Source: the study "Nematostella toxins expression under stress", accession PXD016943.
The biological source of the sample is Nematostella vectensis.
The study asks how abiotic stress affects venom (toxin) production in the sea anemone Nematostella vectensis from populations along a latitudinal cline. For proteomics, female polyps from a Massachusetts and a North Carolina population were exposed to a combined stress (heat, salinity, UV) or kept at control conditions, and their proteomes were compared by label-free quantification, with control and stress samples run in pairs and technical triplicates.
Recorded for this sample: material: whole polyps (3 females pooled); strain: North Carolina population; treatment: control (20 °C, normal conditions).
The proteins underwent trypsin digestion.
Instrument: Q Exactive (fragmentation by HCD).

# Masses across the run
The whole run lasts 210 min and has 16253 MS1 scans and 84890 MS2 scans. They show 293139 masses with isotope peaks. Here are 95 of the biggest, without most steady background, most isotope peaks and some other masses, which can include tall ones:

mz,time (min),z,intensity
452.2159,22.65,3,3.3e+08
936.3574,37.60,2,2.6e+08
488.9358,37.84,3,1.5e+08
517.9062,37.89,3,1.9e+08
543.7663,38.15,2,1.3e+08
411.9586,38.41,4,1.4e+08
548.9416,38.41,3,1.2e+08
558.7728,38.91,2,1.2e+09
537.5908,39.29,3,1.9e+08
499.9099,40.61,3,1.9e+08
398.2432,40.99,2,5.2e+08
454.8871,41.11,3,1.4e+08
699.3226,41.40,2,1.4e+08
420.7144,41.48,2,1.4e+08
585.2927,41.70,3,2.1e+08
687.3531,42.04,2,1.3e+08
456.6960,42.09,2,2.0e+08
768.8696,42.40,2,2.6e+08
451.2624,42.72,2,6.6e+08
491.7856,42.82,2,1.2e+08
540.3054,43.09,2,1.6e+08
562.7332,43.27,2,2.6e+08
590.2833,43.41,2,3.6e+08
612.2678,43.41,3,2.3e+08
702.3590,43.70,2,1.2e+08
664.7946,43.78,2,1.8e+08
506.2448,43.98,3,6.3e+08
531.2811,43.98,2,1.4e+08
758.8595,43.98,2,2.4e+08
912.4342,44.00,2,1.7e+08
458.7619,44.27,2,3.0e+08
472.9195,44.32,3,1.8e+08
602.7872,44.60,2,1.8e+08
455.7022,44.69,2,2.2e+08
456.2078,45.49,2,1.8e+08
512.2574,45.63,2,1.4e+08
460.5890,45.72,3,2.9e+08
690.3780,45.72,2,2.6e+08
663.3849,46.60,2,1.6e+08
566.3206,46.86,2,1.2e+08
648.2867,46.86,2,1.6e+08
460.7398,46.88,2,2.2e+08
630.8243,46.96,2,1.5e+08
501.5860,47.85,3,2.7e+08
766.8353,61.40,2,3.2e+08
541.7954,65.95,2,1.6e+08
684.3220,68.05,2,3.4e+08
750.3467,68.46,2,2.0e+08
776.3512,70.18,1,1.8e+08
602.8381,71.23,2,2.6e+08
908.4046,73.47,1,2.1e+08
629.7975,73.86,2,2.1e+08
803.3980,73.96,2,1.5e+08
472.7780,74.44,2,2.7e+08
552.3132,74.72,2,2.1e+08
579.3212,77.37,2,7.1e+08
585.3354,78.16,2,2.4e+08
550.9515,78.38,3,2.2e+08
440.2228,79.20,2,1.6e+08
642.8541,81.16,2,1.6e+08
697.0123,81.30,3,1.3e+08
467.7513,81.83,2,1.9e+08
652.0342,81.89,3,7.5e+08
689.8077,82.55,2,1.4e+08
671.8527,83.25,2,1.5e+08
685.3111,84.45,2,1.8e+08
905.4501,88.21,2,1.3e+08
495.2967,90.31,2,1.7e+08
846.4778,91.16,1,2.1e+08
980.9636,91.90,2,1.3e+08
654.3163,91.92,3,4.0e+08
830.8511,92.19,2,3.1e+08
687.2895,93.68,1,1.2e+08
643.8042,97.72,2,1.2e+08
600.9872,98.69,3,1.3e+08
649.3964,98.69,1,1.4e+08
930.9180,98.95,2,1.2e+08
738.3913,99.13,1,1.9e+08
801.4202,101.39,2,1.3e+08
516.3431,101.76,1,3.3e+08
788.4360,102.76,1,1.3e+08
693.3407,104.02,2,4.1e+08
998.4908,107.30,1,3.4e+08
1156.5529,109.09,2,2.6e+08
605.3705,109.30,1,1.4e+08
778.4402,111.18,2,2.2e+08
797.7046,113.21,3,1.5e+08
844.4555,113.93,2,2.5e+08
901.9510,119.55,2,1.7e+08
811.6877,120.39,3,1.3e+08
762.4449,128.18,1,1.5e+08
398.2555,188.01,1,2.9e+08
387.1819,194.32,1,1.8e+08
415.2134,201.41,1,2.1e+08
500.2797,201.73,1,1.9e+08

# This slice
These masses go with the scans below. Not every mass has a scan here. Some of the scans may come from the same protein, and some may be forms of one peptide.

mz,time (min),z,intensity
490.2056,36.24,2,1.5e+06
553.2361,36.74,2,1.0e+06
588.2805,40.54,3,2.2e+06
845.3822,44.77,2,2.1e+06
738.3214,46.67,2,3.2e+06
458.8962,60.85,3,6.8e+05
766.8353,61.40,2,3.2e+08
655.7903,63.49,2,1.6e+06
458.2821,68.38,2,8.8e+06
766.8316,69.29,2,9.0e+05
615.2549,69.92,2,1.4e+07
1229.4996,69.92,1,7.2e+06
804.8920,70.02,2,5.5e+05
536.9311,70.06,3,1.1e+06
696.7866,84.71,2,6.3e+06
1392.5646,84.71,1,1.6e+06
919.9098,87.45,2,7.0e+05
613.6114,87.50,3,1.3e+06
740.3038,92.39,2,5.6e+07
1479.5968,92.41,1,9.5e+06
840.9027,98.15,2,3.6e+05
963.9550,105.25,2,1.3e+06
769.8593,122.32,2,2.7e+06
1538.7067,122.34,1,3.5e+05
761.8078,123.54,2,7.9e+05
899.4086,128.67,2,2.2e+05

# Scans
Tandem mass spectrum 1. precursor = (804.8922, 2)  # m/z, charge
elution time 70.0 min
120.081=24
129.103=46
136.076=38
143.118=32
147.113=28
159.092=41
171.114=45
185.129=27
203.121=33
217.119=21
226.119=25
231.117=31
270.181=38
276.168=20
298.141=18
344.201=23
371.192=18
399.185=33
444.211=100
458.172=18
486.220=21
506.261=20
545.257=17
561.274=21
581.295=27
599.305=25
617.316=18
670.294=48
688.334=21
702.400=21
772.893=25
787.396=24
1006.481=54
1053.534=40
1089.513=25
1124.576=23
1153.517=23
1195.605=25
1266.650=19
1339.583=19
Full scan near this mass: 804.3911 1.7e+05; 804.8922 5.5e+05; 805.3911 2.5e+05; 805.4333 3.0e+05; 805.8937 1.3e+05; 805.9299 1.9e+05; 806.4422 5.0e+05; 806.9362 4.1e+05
Possible sequences:
- GIVWM[Oxidation]GSC[Carbamidomethyl]PSGWKK (confidence 90%)
Labelled peaks: 147.113 y1 +K | 702.400 y6 | 1006.481 y9 +GSC[Carbamidomethyl] | 1153.517 y10 +M[Oxidation] | 1339.583 y11 +W | 670.294 y11^2 | 171.114 b2 +GI | 270.181 b3 +V | 129.103 y1-18 | 1089.513 y10-64 | 143.118 a2 | 772.893 p-64^2 | 159.092 immonium W

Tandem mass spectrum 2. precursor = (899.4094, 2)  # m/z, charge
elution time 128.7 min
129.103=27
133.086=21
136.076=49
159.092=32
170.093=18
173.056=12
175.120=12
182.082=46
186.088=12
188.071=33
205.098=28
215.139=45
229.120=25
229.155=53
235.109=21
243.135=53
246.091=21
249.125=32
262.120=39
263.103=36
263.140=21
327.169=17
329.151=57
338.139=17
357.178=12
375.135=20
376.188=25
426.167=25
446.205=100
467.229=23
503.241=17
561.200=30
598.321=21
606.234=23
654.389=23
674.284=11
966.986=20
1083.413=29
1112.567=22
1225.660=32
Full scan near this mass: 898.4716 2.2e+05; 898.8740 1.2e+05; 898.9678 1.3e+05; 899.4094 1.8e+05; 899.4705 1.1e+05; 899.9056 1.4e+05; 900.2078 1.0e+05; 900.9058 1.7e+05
Possible sequences:
- SASLSGIVWM[Oxidation]GSC[Carbamidomethyl]PSGW (confidence 90%)
Labelled peaks: 205.098 y1 +W | 262.120 y2 +G | 446.205 y4 +PS | 606.234 y5 +C[Carbamidomethyl] | 1083.413 y9 | 503.241 b6 | 598.321 b7-18 | 159.092 immonium W

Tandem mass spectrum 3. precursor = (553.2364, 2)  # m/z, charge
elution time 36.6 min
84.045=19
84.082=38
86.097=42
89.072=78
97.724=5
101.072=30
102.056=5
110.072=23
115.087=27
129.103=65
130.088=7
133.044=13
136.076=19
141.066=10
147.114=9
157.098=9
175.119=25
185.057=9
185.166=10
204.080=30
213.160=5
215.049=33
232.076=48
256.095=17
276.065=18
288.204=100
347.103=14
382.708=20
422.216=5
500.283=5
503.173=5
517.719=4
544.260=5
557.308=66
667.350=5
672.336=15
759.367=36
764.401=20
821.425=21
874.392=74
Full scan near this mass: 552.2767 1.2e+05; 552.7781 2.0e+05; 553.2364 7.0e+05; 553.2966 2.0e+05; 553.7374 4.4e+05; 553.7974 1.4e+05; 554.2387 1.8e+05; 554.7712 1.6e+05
Possible sequences:
- AC[Carbamidomethyl]DSDGPDIR (confidence 99%)
Labelled peaks: 175.119 y1 +R | 288.204 y2 +I | 500.283 y4 +PD | 557.308 y5 +G | 672.336 y6 +D | 759.367 y7 +S | 874.392 y8 +D | 517.719 y9^2 +C[Carbamidomethyl] | 232.076 b2 +AC[Carbamidomethyl] | 347.103 b3 +D | 204.080 a2 | 276.065 internal C[Carbamidomethyl]D | 86.097 immonium L/I | 133.044 immonium C(cam)

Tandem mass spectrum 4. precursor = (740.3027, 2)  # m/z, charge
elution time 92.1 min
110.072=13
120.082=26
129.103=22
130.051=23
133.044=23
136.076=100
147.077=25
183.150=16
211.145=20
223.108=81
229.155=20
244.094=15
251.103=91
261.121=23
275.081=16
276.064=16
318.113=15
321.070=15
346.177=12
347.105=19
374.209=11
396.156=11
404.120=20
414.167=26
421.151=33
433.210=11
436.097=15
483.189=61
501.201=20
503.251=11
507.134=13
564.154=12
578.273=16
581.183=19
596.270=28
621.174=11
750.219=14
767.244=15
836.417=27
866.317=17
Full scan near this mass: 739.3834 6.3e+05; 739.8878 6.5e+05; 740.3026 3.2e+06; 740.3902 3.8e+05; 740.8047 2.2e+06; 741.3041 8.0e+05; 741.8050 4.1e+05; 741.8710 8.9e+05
Possible sequences:
- SYYSIVADC[Carbamidomethyl]C[Carbamidomethyl]NQ (confidence 99%)
Labelled peaks: 147.077 y1 +Q | 261.121 y2 +N | 421.151 y3 +C[Carbamidomethyl] | 581.183 y4 +C[Carbamidomethyl] | 767.244 y6 +AD | 866.317 y7 +V | 251.103 b2 +SY | 414.167 b3 +Y | 501.201 b4 +S | 130.051 y1-17 | 244.094 y2-17 | 564.154 y4-17 | 750.219 y6-17 | 396.156 b3-18 | 483.189 b4-18 | 596.270 b5-18 | 223.108 a2 | 275.081 internal C[Carbamidomethyl]N | 276.064 internal DC[Carbamidomethyl] | 321.070 internal C[Carbamidomethyl]C[Carbamidomethyl] | 347.105 internal ADC[Carbamidomethyl] | 436.097 internal DC[Carbamidomethyl]C[Carbamidomethyl] | 507.134 internal ADC[Carbamidomethyl]C[Carbamidomethyl] | 133.044 immonium C(cam) | 136.076 immonium Y

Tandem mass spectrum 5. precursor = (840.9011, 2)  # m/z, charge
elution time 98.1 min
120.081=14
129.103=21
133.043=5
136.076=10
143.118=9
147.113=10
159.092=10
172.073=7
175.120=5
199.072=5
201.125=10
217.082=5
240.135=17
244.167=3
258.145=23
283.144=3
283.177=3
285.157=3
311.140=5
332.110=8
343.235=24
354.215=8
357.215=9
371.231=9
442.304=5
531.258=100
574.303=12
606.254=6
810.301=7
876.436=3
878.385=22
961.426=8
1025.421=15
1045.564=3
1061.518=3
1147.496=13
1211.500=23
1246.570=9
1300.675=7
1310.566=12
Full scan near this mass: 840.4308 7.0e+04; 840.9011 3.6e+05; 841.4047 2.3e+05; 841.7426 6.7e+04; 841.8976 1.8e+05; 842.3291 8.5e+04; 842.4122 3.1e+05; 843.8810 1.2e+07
Possible sequences:
- LSGIVWM[Oxidation]GSC[Carbamidomethyl]PSGWK (confidence 99%)
Labelled peaks: 147.113 y1 +K | 574.303 y5 | 878.385 y8 +GSC[Carbamidomethyl] | 1025.421 y9 +M[Oxidation] | 1211.500 y10 +W | 606.254 y10^2 | 1310.566 y11 +V | 201.125 b2 +LS | 258.145 b3 +G | 371.231 b4 +I | 129.103 y1-18 | 961.426 y9-64 | 1147.496 y10-64 | 1246.570 y11-64 | 240.135 b3-18 | 343.235 a4 | 357.215 internal SGIV | 133.043 immonium C(cam) | 159.092 immonium W

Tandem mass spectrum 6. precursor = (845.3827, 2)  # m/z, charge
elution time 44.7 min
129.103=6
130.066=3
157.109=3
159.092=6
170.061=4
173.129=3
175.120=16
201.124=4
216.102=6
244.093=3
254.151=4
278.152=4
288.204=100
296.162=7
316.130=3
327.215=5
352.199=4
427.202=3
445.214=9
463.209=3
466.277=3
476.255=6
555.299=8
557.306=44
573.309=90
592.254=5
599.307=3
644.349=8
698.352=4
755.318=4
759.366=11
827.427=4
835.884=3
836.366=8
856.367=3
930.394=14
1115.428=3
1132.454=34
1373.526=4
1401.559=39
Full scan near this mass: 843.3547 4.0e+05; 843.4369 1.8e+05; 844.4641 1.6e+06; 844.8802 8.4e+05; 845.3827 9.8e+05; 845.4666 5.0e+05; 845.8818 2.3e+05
Possible sequences:
- RGIPC[Carbamidomethyl]AC[Carbamidomethyl]DSDGPDIR as its M+1 isotope (confidence 85%)
- something else (confidence 15%)
Labelled peaks: 175.120 y1 +R | 288.204 y2 +I | 557.306 y5 +GPD | 759.366 y7 +SD | 327.215 b3 +RGI | 930.394 b8 | 1132.454 b10 +SD | 1401.559 b13 +GPD | 157.109 y1-18 | 1115.428 b10-17 | 836.366 p-17^2

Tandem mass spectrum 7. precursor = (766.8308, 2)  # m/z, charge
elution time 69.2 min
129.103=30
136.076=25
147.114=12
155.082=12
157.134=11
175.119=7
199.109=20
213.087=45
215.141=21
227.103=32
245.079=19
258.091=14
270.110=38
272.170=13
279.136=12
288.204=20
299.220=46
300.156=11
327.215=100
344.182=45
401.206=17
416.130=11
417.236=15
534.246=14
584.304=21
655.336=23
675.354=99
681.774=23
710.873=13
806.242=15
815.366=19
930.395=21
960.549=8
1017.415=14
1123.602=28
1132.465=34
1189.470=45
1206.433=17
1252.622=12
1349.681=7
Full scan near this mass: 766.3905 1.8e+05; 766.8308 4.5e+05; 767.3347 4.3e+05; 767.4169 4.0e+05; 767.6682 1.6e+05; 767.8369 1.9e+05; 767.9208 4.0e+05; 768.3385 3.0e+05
Possible sequences:
- RGIPC[Carbamidomethyl]AC[Carbamidomethyl]DSDGPDI (confidence 99%)
Labelled peaks: 344.182 y3 +PDI | 401.206 y4 +G | 1206.433 y11 | 327.215 b3 +RGI | 584.304 b5 +PC[Carbamidomethyl] | 655.336 b6 +A | 815.366 b7 +C[Carbamidomethyl] | 930.395 b8 +D | 1017.415 b9 +S | 1132.465 b10 +D | 1189.470 b11 +G | 299.220 a3 | 155.082 internal GP | 213.087 internal PD | 258.091 internal PC[Carbamidomethyl] | 270.110 internal DGP

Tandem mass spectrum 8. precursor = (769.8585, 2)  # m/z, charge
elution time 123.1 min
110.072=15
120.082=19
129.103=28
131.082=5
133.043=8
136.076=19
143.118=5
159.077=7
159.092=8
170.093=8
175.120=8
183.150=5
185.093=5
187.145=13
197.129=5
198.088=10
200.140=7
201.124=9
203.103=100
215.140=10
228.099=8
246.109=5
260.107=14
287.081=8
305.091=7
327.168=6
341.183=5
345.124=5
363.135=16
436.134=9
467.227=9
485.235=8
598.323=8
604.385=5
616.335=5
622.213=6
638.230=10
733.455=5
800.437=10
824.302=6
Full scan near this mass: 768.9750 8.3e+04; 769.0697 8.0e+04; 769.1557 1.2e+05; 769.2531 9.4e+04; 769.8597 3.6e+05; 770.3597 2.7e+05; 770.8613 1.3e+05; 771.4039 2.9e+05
Possible sequences:
- SASLSGIVWMGSC[Carbamidomethyl]PS (confidence 99%)
Labelled peaks: 203.103 y2 +PS | 363.135 y3 +C[Carbamidomethyl] | 638.230 y6 +MGS | 824.302 y7 +W | 159.077 b2 +SA | 246.109 b3 +S | 616.335 b7 | 185.093 y2-18 | 345.124 y3-18 | 228.099 b3-18 | 341.183 b4-18 | 485.235 b6-18 | 598.323 b7-18 | 131.082 a2 | 201.124 internal SL | 287.081 internal GSC[Carbamidomethyl]-18 | 305.091 internal GSC[Carbamidomethyl] | 436.134 internal MGSC[Carbamidomethyl] | 133.043 immonium C(cam) | 159.092 immonium W

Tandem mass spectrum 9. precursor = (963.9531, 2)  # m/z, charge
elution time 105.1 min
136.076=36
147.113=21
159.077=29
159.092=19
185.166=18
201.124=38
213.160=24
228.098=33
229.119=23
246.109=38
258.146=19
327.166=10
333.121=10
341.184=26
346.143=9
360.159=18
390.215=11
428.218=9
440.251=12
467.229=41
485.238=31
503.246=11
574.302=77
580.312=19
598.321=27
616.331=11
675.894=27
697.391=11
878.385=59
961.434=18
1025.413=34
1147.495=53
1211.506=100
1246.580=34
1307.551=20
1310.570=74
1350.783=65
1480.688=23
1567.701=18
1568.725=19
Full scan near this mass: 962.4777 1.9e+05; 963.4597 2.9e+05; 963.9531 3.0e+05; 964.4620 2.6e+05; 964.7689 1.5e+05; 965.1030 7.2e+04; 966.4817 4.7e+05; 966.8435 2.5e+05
Possible sequences:
- SASLSGIVWM[Oxidation]GSC[Carbamidomethyl]PSGWK as its M+1 isotope (confidence 99%)
Labelled peaks: 147.113 y1 +K | 390.215 y3 +GW | 574.302 y5 +PS | 878.385 y8 +GSC[Carbamidomethyl] | 1025.413 y9 +M[Oxidation] | 1211.506 y10 +W | 1310.570 y11 +V | 1480.688 y13 +GI | 1567.701 y14 +S | 159.077 b2 +SA | 246.109 b3 +S | 503.246 b6 +LSG | 616.331 b7 +I | 1246.580 y11-64 | 228.098 b3-18 | 341.184 b4-18 | 428.218 b5-18 | 485.238 b6-18 | 598.321 b7-18 | 697.391 b8-18 | 185.166 internal IV-28 | 201.124 internal SL | 213.160 internal IV | 258.146 internal LSG | 159.092 immonium W

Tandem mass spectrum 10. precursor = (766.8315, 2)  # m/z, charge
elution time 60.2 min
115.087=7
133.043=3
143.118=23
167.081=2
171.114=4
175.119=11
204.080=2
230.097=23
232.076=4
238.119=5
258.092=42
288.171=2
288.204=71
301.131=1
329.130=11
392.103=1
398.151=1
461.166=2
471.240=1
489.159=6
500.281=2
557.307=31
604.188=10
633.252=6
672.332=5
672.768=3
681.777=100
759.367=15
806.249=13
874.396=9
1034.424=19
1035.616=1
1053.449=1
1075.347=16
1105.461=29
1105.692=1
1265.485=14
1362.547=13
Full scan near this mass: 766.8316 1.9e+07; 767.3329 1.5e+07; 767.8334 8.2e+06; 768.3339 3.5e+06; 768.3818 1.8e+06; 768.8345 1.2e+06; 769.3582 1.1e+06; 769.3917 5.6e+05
Compared with scan 3, the neutral mass is about 427.19 Da heavier. Recurring here: scan 3's y1, y2, y4, y5, y6, y7 and y8.
Possible sequences:
- GIPC[Carbamidomethyl]AC[Carbamidomethyl]DSDGPDIR (confidence 99%)
Labelled peaks: 175.119 y1 +R | 288.204 y2 +I | 500.281 y4 +PD | 557.307 y5 +G | 672.332 y6 +D | 759.367 y7 +S | 874.396 y8 +D | 1034.424 y9 +C[Carbamidomethyl] | 1105.461 y10 +A | 1265.485 y11 +C[Carbamidomethyl] | 633.252 y11^2 | 1362.547 y12 +P | 681.777 y12^2 | 171.114 b2 +GI | 672.768 y12-18^2 | 143.118 a2 | 204.080 internal C[Carbamidomethyl]A-28 | 230.097 internal PC[Carbamidomethyl]-28 | 232.076 internal C[Carbamidomethyl]A | 258.092 internal PC[Carbamidomethyl] | 329.130 internal PC[Carbamidomethyl]A | 489.159 internal PC[Carbamidomethyl]AC[Carbamidomethyl] | 604.188 internal PC[Carbamidomethyl]AC[Carbamidomethyl]D | 133.043 immonium C(cam)

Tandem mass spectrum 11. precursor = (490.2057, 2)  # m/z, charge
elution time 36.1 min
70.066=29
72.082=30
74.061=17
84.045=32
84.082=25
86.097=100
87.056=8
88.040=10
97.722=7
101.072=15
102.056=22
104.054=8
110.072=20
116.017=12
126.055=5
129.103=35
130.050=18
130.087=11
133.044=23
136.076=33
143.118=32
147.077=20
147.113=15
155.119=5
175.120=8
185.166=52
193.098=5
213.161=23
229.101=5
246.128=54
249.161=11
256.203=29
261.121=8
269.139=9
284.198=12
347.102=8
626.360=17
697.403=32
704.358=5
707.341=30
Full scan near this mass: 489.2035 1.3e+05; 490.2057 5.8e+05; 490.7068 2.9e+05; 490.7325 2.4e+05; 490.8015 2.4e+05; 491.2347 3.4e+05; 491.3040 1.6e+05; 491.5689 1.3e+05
Possible sequences: none found

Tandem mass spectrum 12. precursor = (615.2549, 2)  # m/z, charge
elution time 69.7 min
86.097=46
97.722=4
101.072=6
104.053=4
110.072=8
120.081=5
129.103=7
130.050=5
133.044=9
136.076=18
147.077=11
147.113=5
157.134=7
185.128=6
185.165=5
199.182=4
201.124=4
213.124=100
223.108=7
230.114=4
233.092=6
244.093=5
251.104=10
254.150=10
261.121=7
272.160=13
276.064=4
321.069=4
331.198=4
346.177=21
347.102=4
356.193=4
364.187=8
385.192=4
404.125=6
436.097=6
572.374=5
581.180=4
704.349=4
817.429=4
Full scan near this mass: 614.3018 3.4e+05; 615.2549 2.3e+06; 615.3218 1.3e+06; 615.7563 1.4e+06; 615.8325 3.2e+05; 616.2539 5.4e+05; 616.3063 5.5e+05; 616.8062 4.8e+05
Compared with scan 4, the neutral mass is about 250.10 Da lighter. The peaks in common include scan 4's y1, y2 and y4. Shifted by that mass: that scan's b4 to 251.104 (b2 here).
Possible sequences:
- YSIVADC[Carbamidomethyl]C[Carbamidomethyl]NQ (confidence 99%)
Labelled peaks: 147.077 y1 +Q | 261.121 y2 +N | 581.180 y4 +C[Carbamidomethyl]C[Carbamidomethyl] | 251.104 b2 +YS | 364.187 b3 +I | 130.050 y1-17 | 244.093 y2-17 | 404.125 y3-17 | 233.092 b2-18 | 346.177 b3-18 | 223.108 a2 | 347.102 internal ADC[Carbamidomethyl] | 436.097 internal DC[Carbamidomethyl]C[Carbamidomethyl] | 86.097 immonium L/I | 101.072 immonium Q | 133.044 immonium C(cam) | 136.076 immonium Y

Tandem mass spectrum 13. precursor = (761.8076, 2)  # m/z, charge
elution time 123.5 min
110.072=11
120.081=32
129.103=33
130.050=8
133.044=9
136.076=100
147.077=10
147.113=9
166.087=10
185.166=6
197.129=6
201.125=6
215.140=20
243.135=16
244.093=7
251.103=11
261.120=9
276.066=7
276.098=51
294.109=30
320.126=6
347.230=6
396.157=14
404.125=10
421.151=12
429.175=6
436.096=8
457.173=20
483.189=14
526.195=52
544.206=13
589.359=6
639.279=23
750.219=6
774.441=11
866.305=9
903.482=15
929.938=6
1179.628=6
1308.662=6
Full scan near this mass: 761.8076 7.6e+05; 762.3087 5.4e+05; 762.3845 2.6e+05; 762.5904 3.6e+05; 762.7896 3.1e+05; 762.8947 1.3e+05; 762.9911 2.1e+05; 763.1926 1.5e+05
Relative to scan 4, this peptide measures about 43.01 Da heavier. Recurring here: that scan's y1, y2 and y3. Moved by the same mass: scan 4's b2 to 294.109, b3 to 457.173, b4 to 544.206.
Possible sequences:
- [Carbamyl]-SYYSIVADC[Carbamidomethyl]C[Carbamidomethyl]NQ (confidence 90%)
Labelled peaks: 147.077 y1 +Q | 261.120 y2 +N | 421.151 y3 +C[Carbamidomethyl] | 294.109 b2 +[Carbamyl]-SY | 457.173 b3 +Y | 544.206 b4 +S | 130.050 y1-17 | 244.093 y2-17 | 404.125 y3-17 | 750.219 y6-17 | 276.098 b2-18 | 526.195 b4-18 | 639.279 b5-18 | 429.175 a3 | 201.125 internal SI | 251.103 internal YS | 276.066 internal DC[Carbamidomethyl] | 436.096 internal DC[Carbamidomethyl]C[Carbamidomethyl] | 133.044 immonium C(cam) | 136.076 immonium Y

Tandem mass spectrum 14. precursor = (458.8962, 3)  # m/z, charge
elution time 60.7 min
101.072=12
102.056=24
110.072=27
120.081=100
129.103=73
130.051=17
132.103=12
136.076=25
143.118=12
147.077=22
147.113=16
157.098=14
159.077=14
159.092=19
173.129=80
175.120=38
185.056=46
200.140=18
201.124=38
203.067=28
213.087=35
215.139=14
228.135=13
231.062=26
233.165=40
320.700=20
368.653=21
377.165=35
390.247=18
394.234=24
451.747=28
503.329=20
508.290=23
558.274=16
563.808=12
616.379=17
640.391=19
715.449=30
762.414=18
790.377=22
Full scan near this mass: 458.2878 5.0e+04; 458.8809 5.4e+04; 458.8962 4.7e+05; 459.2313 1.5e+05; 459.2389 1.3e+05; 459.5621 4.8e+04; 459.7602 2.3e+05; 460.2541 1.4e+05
Possible sequences:
- DDELDFHLSKR (confidence 99%)
Labelled peaks: 175.120 y1 +R | 390.247 y3 +SK | 503.329 y4 +L | 640.391 y5 +H | 320.700 y5^2 | 394.234 y6^2 +F | 451.747 y7^2 +D | 508.290 y8^2 +L | 231.062 b2 +DD | 563.808 y9-18^2 | 203.067 a2 | 102.056 immonium E | 110.072 immonium H | 120.081 immonium F

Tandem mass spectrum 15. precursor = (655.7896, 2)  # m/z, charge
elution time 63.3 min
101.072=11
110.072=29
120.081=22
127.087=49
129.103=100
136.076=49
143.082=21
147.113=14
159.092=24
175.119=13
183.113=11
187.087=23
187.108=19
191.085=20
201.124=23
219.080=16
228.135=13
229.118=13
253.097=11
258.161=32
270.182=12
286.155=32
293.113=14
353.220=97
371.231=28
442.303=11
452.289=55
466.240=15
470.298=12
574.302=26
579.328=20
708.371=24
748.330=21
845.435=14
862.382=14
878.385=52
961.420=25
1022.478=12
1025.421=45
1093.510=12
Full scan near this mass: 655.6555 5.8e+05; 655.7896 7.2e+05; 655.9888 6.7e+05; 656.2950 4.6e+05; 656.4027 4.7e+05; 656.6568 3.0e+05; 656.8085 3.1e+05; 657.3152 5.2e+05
Against scan 5, the neutral mass is about 370.22 Da lighter. Recurring here: that scan's y1, y5, y8 and y9.
Possible sequences:
- VWM[Oxidation]GSC[Carbamidomethyl]PSGWK (confidence 80%)
- something else (confidence 20%)
Labelled peaks: 147.113 y1 +K | 574.302 y5 | 878.385 y8 +GSC[Carbamidomethyl] | 1025.421 y9 +M[Oxidation] | 286.155 b2 +VW | 129.103 y1-18 | 961.420 y9-64 | 258.161 a2 | 159.092 immonium W

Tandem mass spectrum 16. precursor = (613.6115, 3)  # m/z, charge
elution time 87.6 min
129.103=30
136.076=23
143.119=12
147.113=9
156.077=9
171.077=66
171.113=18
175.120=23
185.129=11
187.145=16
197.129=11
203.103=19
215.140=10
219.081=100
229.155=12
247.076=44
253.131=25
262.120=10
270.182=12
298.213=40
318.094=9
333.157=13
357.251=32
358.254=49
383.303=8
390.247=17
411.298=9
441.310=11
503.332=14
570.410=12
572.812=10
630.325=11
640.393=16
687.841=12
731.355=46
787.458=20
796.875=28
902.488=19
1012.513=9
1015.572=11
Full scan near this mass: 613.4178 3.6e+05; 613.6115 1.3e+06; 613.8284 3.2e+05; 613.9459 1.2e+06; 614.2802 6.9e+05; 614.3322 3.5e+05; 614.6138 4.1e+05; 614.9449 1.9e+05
Against scan 14, the neutral mass is about 464.15 Da heavier. Recurring here: that scan's y1, y3, y4 and y5.
Possible sequences:
- DMMSDDELDFHLSKR (confidence 99%)
Labelled peaks: 175.120 y1 +R | 390.247 y3 +SK | 503.332 y4 +L | 640.393 y5 +H | 787.458 y6 +F | 902.488 y7 +D | 1015.572 y8 +L | 572.812 y9^2 +E | 630.325 y10^2 +D | 687.841 y11^2 +D | 731.355 y12^2 +S | 796.875 y13^2 +M | 247.076 b2 +DM | 219.081 a2 | 318.094 internal SDD

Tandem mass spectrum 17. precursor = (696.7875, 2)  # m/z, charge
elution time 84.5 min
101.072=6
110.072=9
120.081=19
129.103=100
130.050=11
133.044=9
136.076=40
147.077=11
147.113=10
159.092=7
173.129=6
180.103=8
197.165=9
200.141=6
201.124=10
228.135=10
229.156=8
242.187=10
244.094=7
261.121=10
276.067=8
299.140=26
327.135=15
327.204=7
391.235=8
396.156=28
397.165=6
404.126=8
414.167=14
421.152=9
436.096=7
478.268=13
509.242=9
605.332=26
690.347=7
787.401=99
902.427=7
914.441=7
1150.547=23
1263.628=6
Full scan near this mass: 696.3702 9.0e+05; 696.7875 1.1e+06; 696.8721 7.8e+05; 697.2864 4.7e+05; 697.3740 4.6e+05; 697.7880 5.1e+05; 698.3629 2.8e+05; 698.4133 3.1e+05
Compared with scan 4, the neutral mass is about 87.03 Da lighter. Recurring here: that scan's y1, y2 and y3. Moved by the same mass: scan 4's b3 to 327.135 (b2 here), b4 to 414.167 (b3 here).
Possible sequences:
- YYSIVADC[Carbamidomethyl]C[Carbamidomethyl]NQ (confidence 99%)
Labelled peaks: 147.077 y1 +Q | 261.121 y2 +N | 421.152 y3 +C[Carbamidomethyl] | 327.135 b2 +YY | 414.167 b3 +S | 130.050 y1-17 | 244.094 y2-17 | 404.126 y3-17 | 396.156 b3-18 | 509.242 b4-18 | 299.140 a2 | 436.096 internal DC[Carbamidomethyl]C[Carbamidomethyl] | 101.072 immonium Q | 133.044 immonium C(cam) | 136.076 immonium Y

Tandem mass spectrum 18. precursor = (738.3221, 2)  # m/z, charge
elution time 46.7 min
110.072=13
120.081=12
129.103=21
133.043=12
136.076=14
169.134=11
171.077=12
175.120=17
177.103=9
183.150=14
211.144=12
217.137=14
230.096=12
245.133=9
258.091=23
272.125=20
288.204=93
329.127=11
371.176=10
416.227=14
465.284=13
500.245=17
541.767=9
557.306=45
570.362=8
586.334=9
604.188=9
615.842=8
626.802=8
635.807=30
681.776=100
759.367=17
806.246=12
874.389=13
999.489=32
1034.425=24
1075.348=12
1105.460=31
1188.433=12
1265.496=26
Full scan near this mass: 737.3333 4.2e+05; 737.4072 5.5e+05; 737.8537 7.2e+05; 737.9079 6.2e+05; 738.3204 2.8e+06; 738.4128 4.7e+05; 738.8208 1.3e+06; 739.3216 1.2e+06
Compared with scan 10, this peptide measures about 57.02 Da lighter. The peaks in common include scan 10's y2, y5, y7, y8, y9, y10, y11 and y12^2.
Possible sequences:
- IPC[Carbamidomethyl]AC[Carbamidomethyl]DSDGPDIR (confidence 99%)
Labelled peaks: 175.120 y1 +R | 288.204 y2 +I | 557.306 y5 +GPD | 759.367 y7 +SD | 874.389 y8 +D | 1034.425 y9 +C[Carbamidomethyl] | 1105.460 y10 +A | 1265.496 y11 +C[Carbamidomethyl] | 681.776 y12^2 +P | 211.144 b2 +IP | 371.176 b3 +C[Carbamidomethyl] | 1188.433 b11 | 183.150 a2 | 230.096 internal PC[Carbamidomethyl]-28 | 258.091 internal PC[Carbamidomethyl] | 329.127 internal PC[Carbamidomethyl]A | 604.188 internal PC[Carbamidomethyl]AC[Carbamidomethyl]D | 133.043 immonium C(cam)

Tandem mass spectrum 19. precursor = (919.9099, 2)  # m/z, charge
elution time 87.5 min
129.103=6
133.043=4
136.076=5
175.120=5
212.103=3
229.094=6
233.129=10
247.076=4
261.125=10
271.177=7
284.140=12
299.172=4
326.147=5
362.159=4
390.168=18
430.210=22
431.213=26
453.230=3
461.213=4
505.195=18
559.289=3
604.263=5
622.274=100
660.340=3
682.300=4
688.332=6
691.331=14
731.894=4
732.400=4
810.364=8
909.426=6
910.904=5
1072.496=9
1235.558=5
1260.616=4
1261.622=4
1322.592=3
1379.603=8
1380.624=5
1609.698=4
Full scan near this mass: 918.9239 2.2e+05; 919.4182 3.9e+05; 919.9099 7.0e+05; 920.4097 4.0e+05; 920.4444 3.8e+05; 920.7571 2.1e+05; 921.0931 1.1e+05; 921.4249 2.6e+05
Possible sequences:
- DMMSDDELDFHLSKR (confidence 60%)
- something else (confidence 40%)
Labelled peaks: 175.120 y1 +R | 247.076 b2 +DM | 910.904 p-18^2

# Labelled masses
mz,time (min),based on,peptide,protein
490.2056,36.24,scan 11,not assigned,-
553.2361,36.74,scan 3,AC[Carbamidomethyl]DSDGPDIR,v1g113166 (or a close relative)
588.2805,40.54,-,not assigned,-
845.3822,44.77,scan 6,RGIPC[Carbamidomethyl]AC[Carbamidomethyl]DSDGPDIR as its M+1 isotope,v1g113166 (or a close relative)
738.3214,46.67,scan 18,IPC[Carbamidomethyl]AC[Carbamidomethyl]DSDGPDIR,v1g113166 (or a close relative)
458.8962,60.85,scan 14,DDELDFHLSKR,v1g113166
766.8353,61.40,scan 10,GIPC[Carbamidomethyl]AC[Carbamidomethyl]DSDGPDIR,v1g113166 (or a close relative)
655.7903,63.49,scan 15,VWM[Oxidation]GSC[Carbamidomethyl]PSGWK (uncertain),"v1g113166 (or a close relative), if the peptide is right"
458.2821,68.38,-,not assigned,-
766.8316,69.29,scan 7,RGIPC[Carbamidomethyl]AC[Carbamidomethyl]DSDGPDI,v1g113166 (or a close relative)
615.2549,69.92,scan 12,YSIVADC[Carbamidomethyl]C[Carbamidomethyl]NQ,v1g113166 (or a close relative)
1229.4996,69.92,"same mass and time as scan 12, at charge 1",YSIVADC[Carbamidomethyl]C[Carbamidomethyl]NQ,v1g113166 (or a close relative)
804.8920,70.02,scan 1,GIVWM[Oxidation]GSC[Carbamidomethyl]PSGWKK,v1g113166 (or a close relative)
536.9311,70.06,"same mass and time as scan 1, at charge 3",GIVWM[Oxidation]GSC[Carbamidomethyl]PSGWKK,v1g113166 (or a close relative)
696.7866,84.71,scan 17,YYSIVADC[Carbamidomethyl]C[Carbamidomethyl]NQ,v1g113166 (or a close relative)
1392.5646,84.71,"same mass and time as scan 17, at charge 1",YYSIVADC[Carbamidomethyl]C[Carbamidomethyl]NQ,v1g113166 (or a close relative)
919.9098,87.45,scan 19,DMMSDDELDFHLSKR (uncertain),"v1g113166, if the peptide is right"
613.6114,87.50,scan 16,DMMSDDELDFHLSKR,v1g113166
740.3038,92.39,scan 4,SYYSIVADC[Carbamidomethyl]C[Carbamidomethyl]NQ,v1g113166 (or a close relative)
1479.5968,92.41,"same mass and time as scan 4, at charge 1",SYYSIVADC[Carbamidomethyl]C[Carbamidomethyl]NQ,v1g113166 (or a close relative)
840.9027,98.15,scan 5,LSGIVWM[Oxidation]GSC[Carbamidomethyl]PSGWK,v1g113166 (or a close relative)
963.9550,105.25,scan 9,SASLSGIVWM[Oxidation]GSC[Carbamidomethyl]PSGWK as its M+1 isotope,v1g113166 (or a close relative)
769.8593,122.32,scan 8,SASLSGIVWMGSC[Carbamidomethyl]PS,v1g113166 (or a close relative)
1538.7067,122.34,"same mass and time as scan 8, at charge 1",SASLSGIVWMGSC[Carbamidomethyl]PS,v1g113166 (or a close relative)
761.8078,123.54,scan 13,[Carbamyl]-SYYSIVADC[Carbamidomethyl]C[Carbamidomethyl]NQ,v1g113166 (or a close relative)
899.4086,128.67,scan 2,SASLSGIVWM[Oxidation]GSC[Carbamidomethyl]PSGW,v1g113166 (or a close relative)

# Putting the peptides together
- Scans 1, 2, 3, 4, 5, 6, 7, 8, 9, 10, 12, 13, 14, 16, 17 and 18: 15 peptides of N.vectensis toxin 1 5 (v1g113166, P0CH46). These scans cover residues 24-71 and 74-85 of its 85 residues. 13 of the peptides could also come from a close relative. Scans 15 and 19 may belong here too.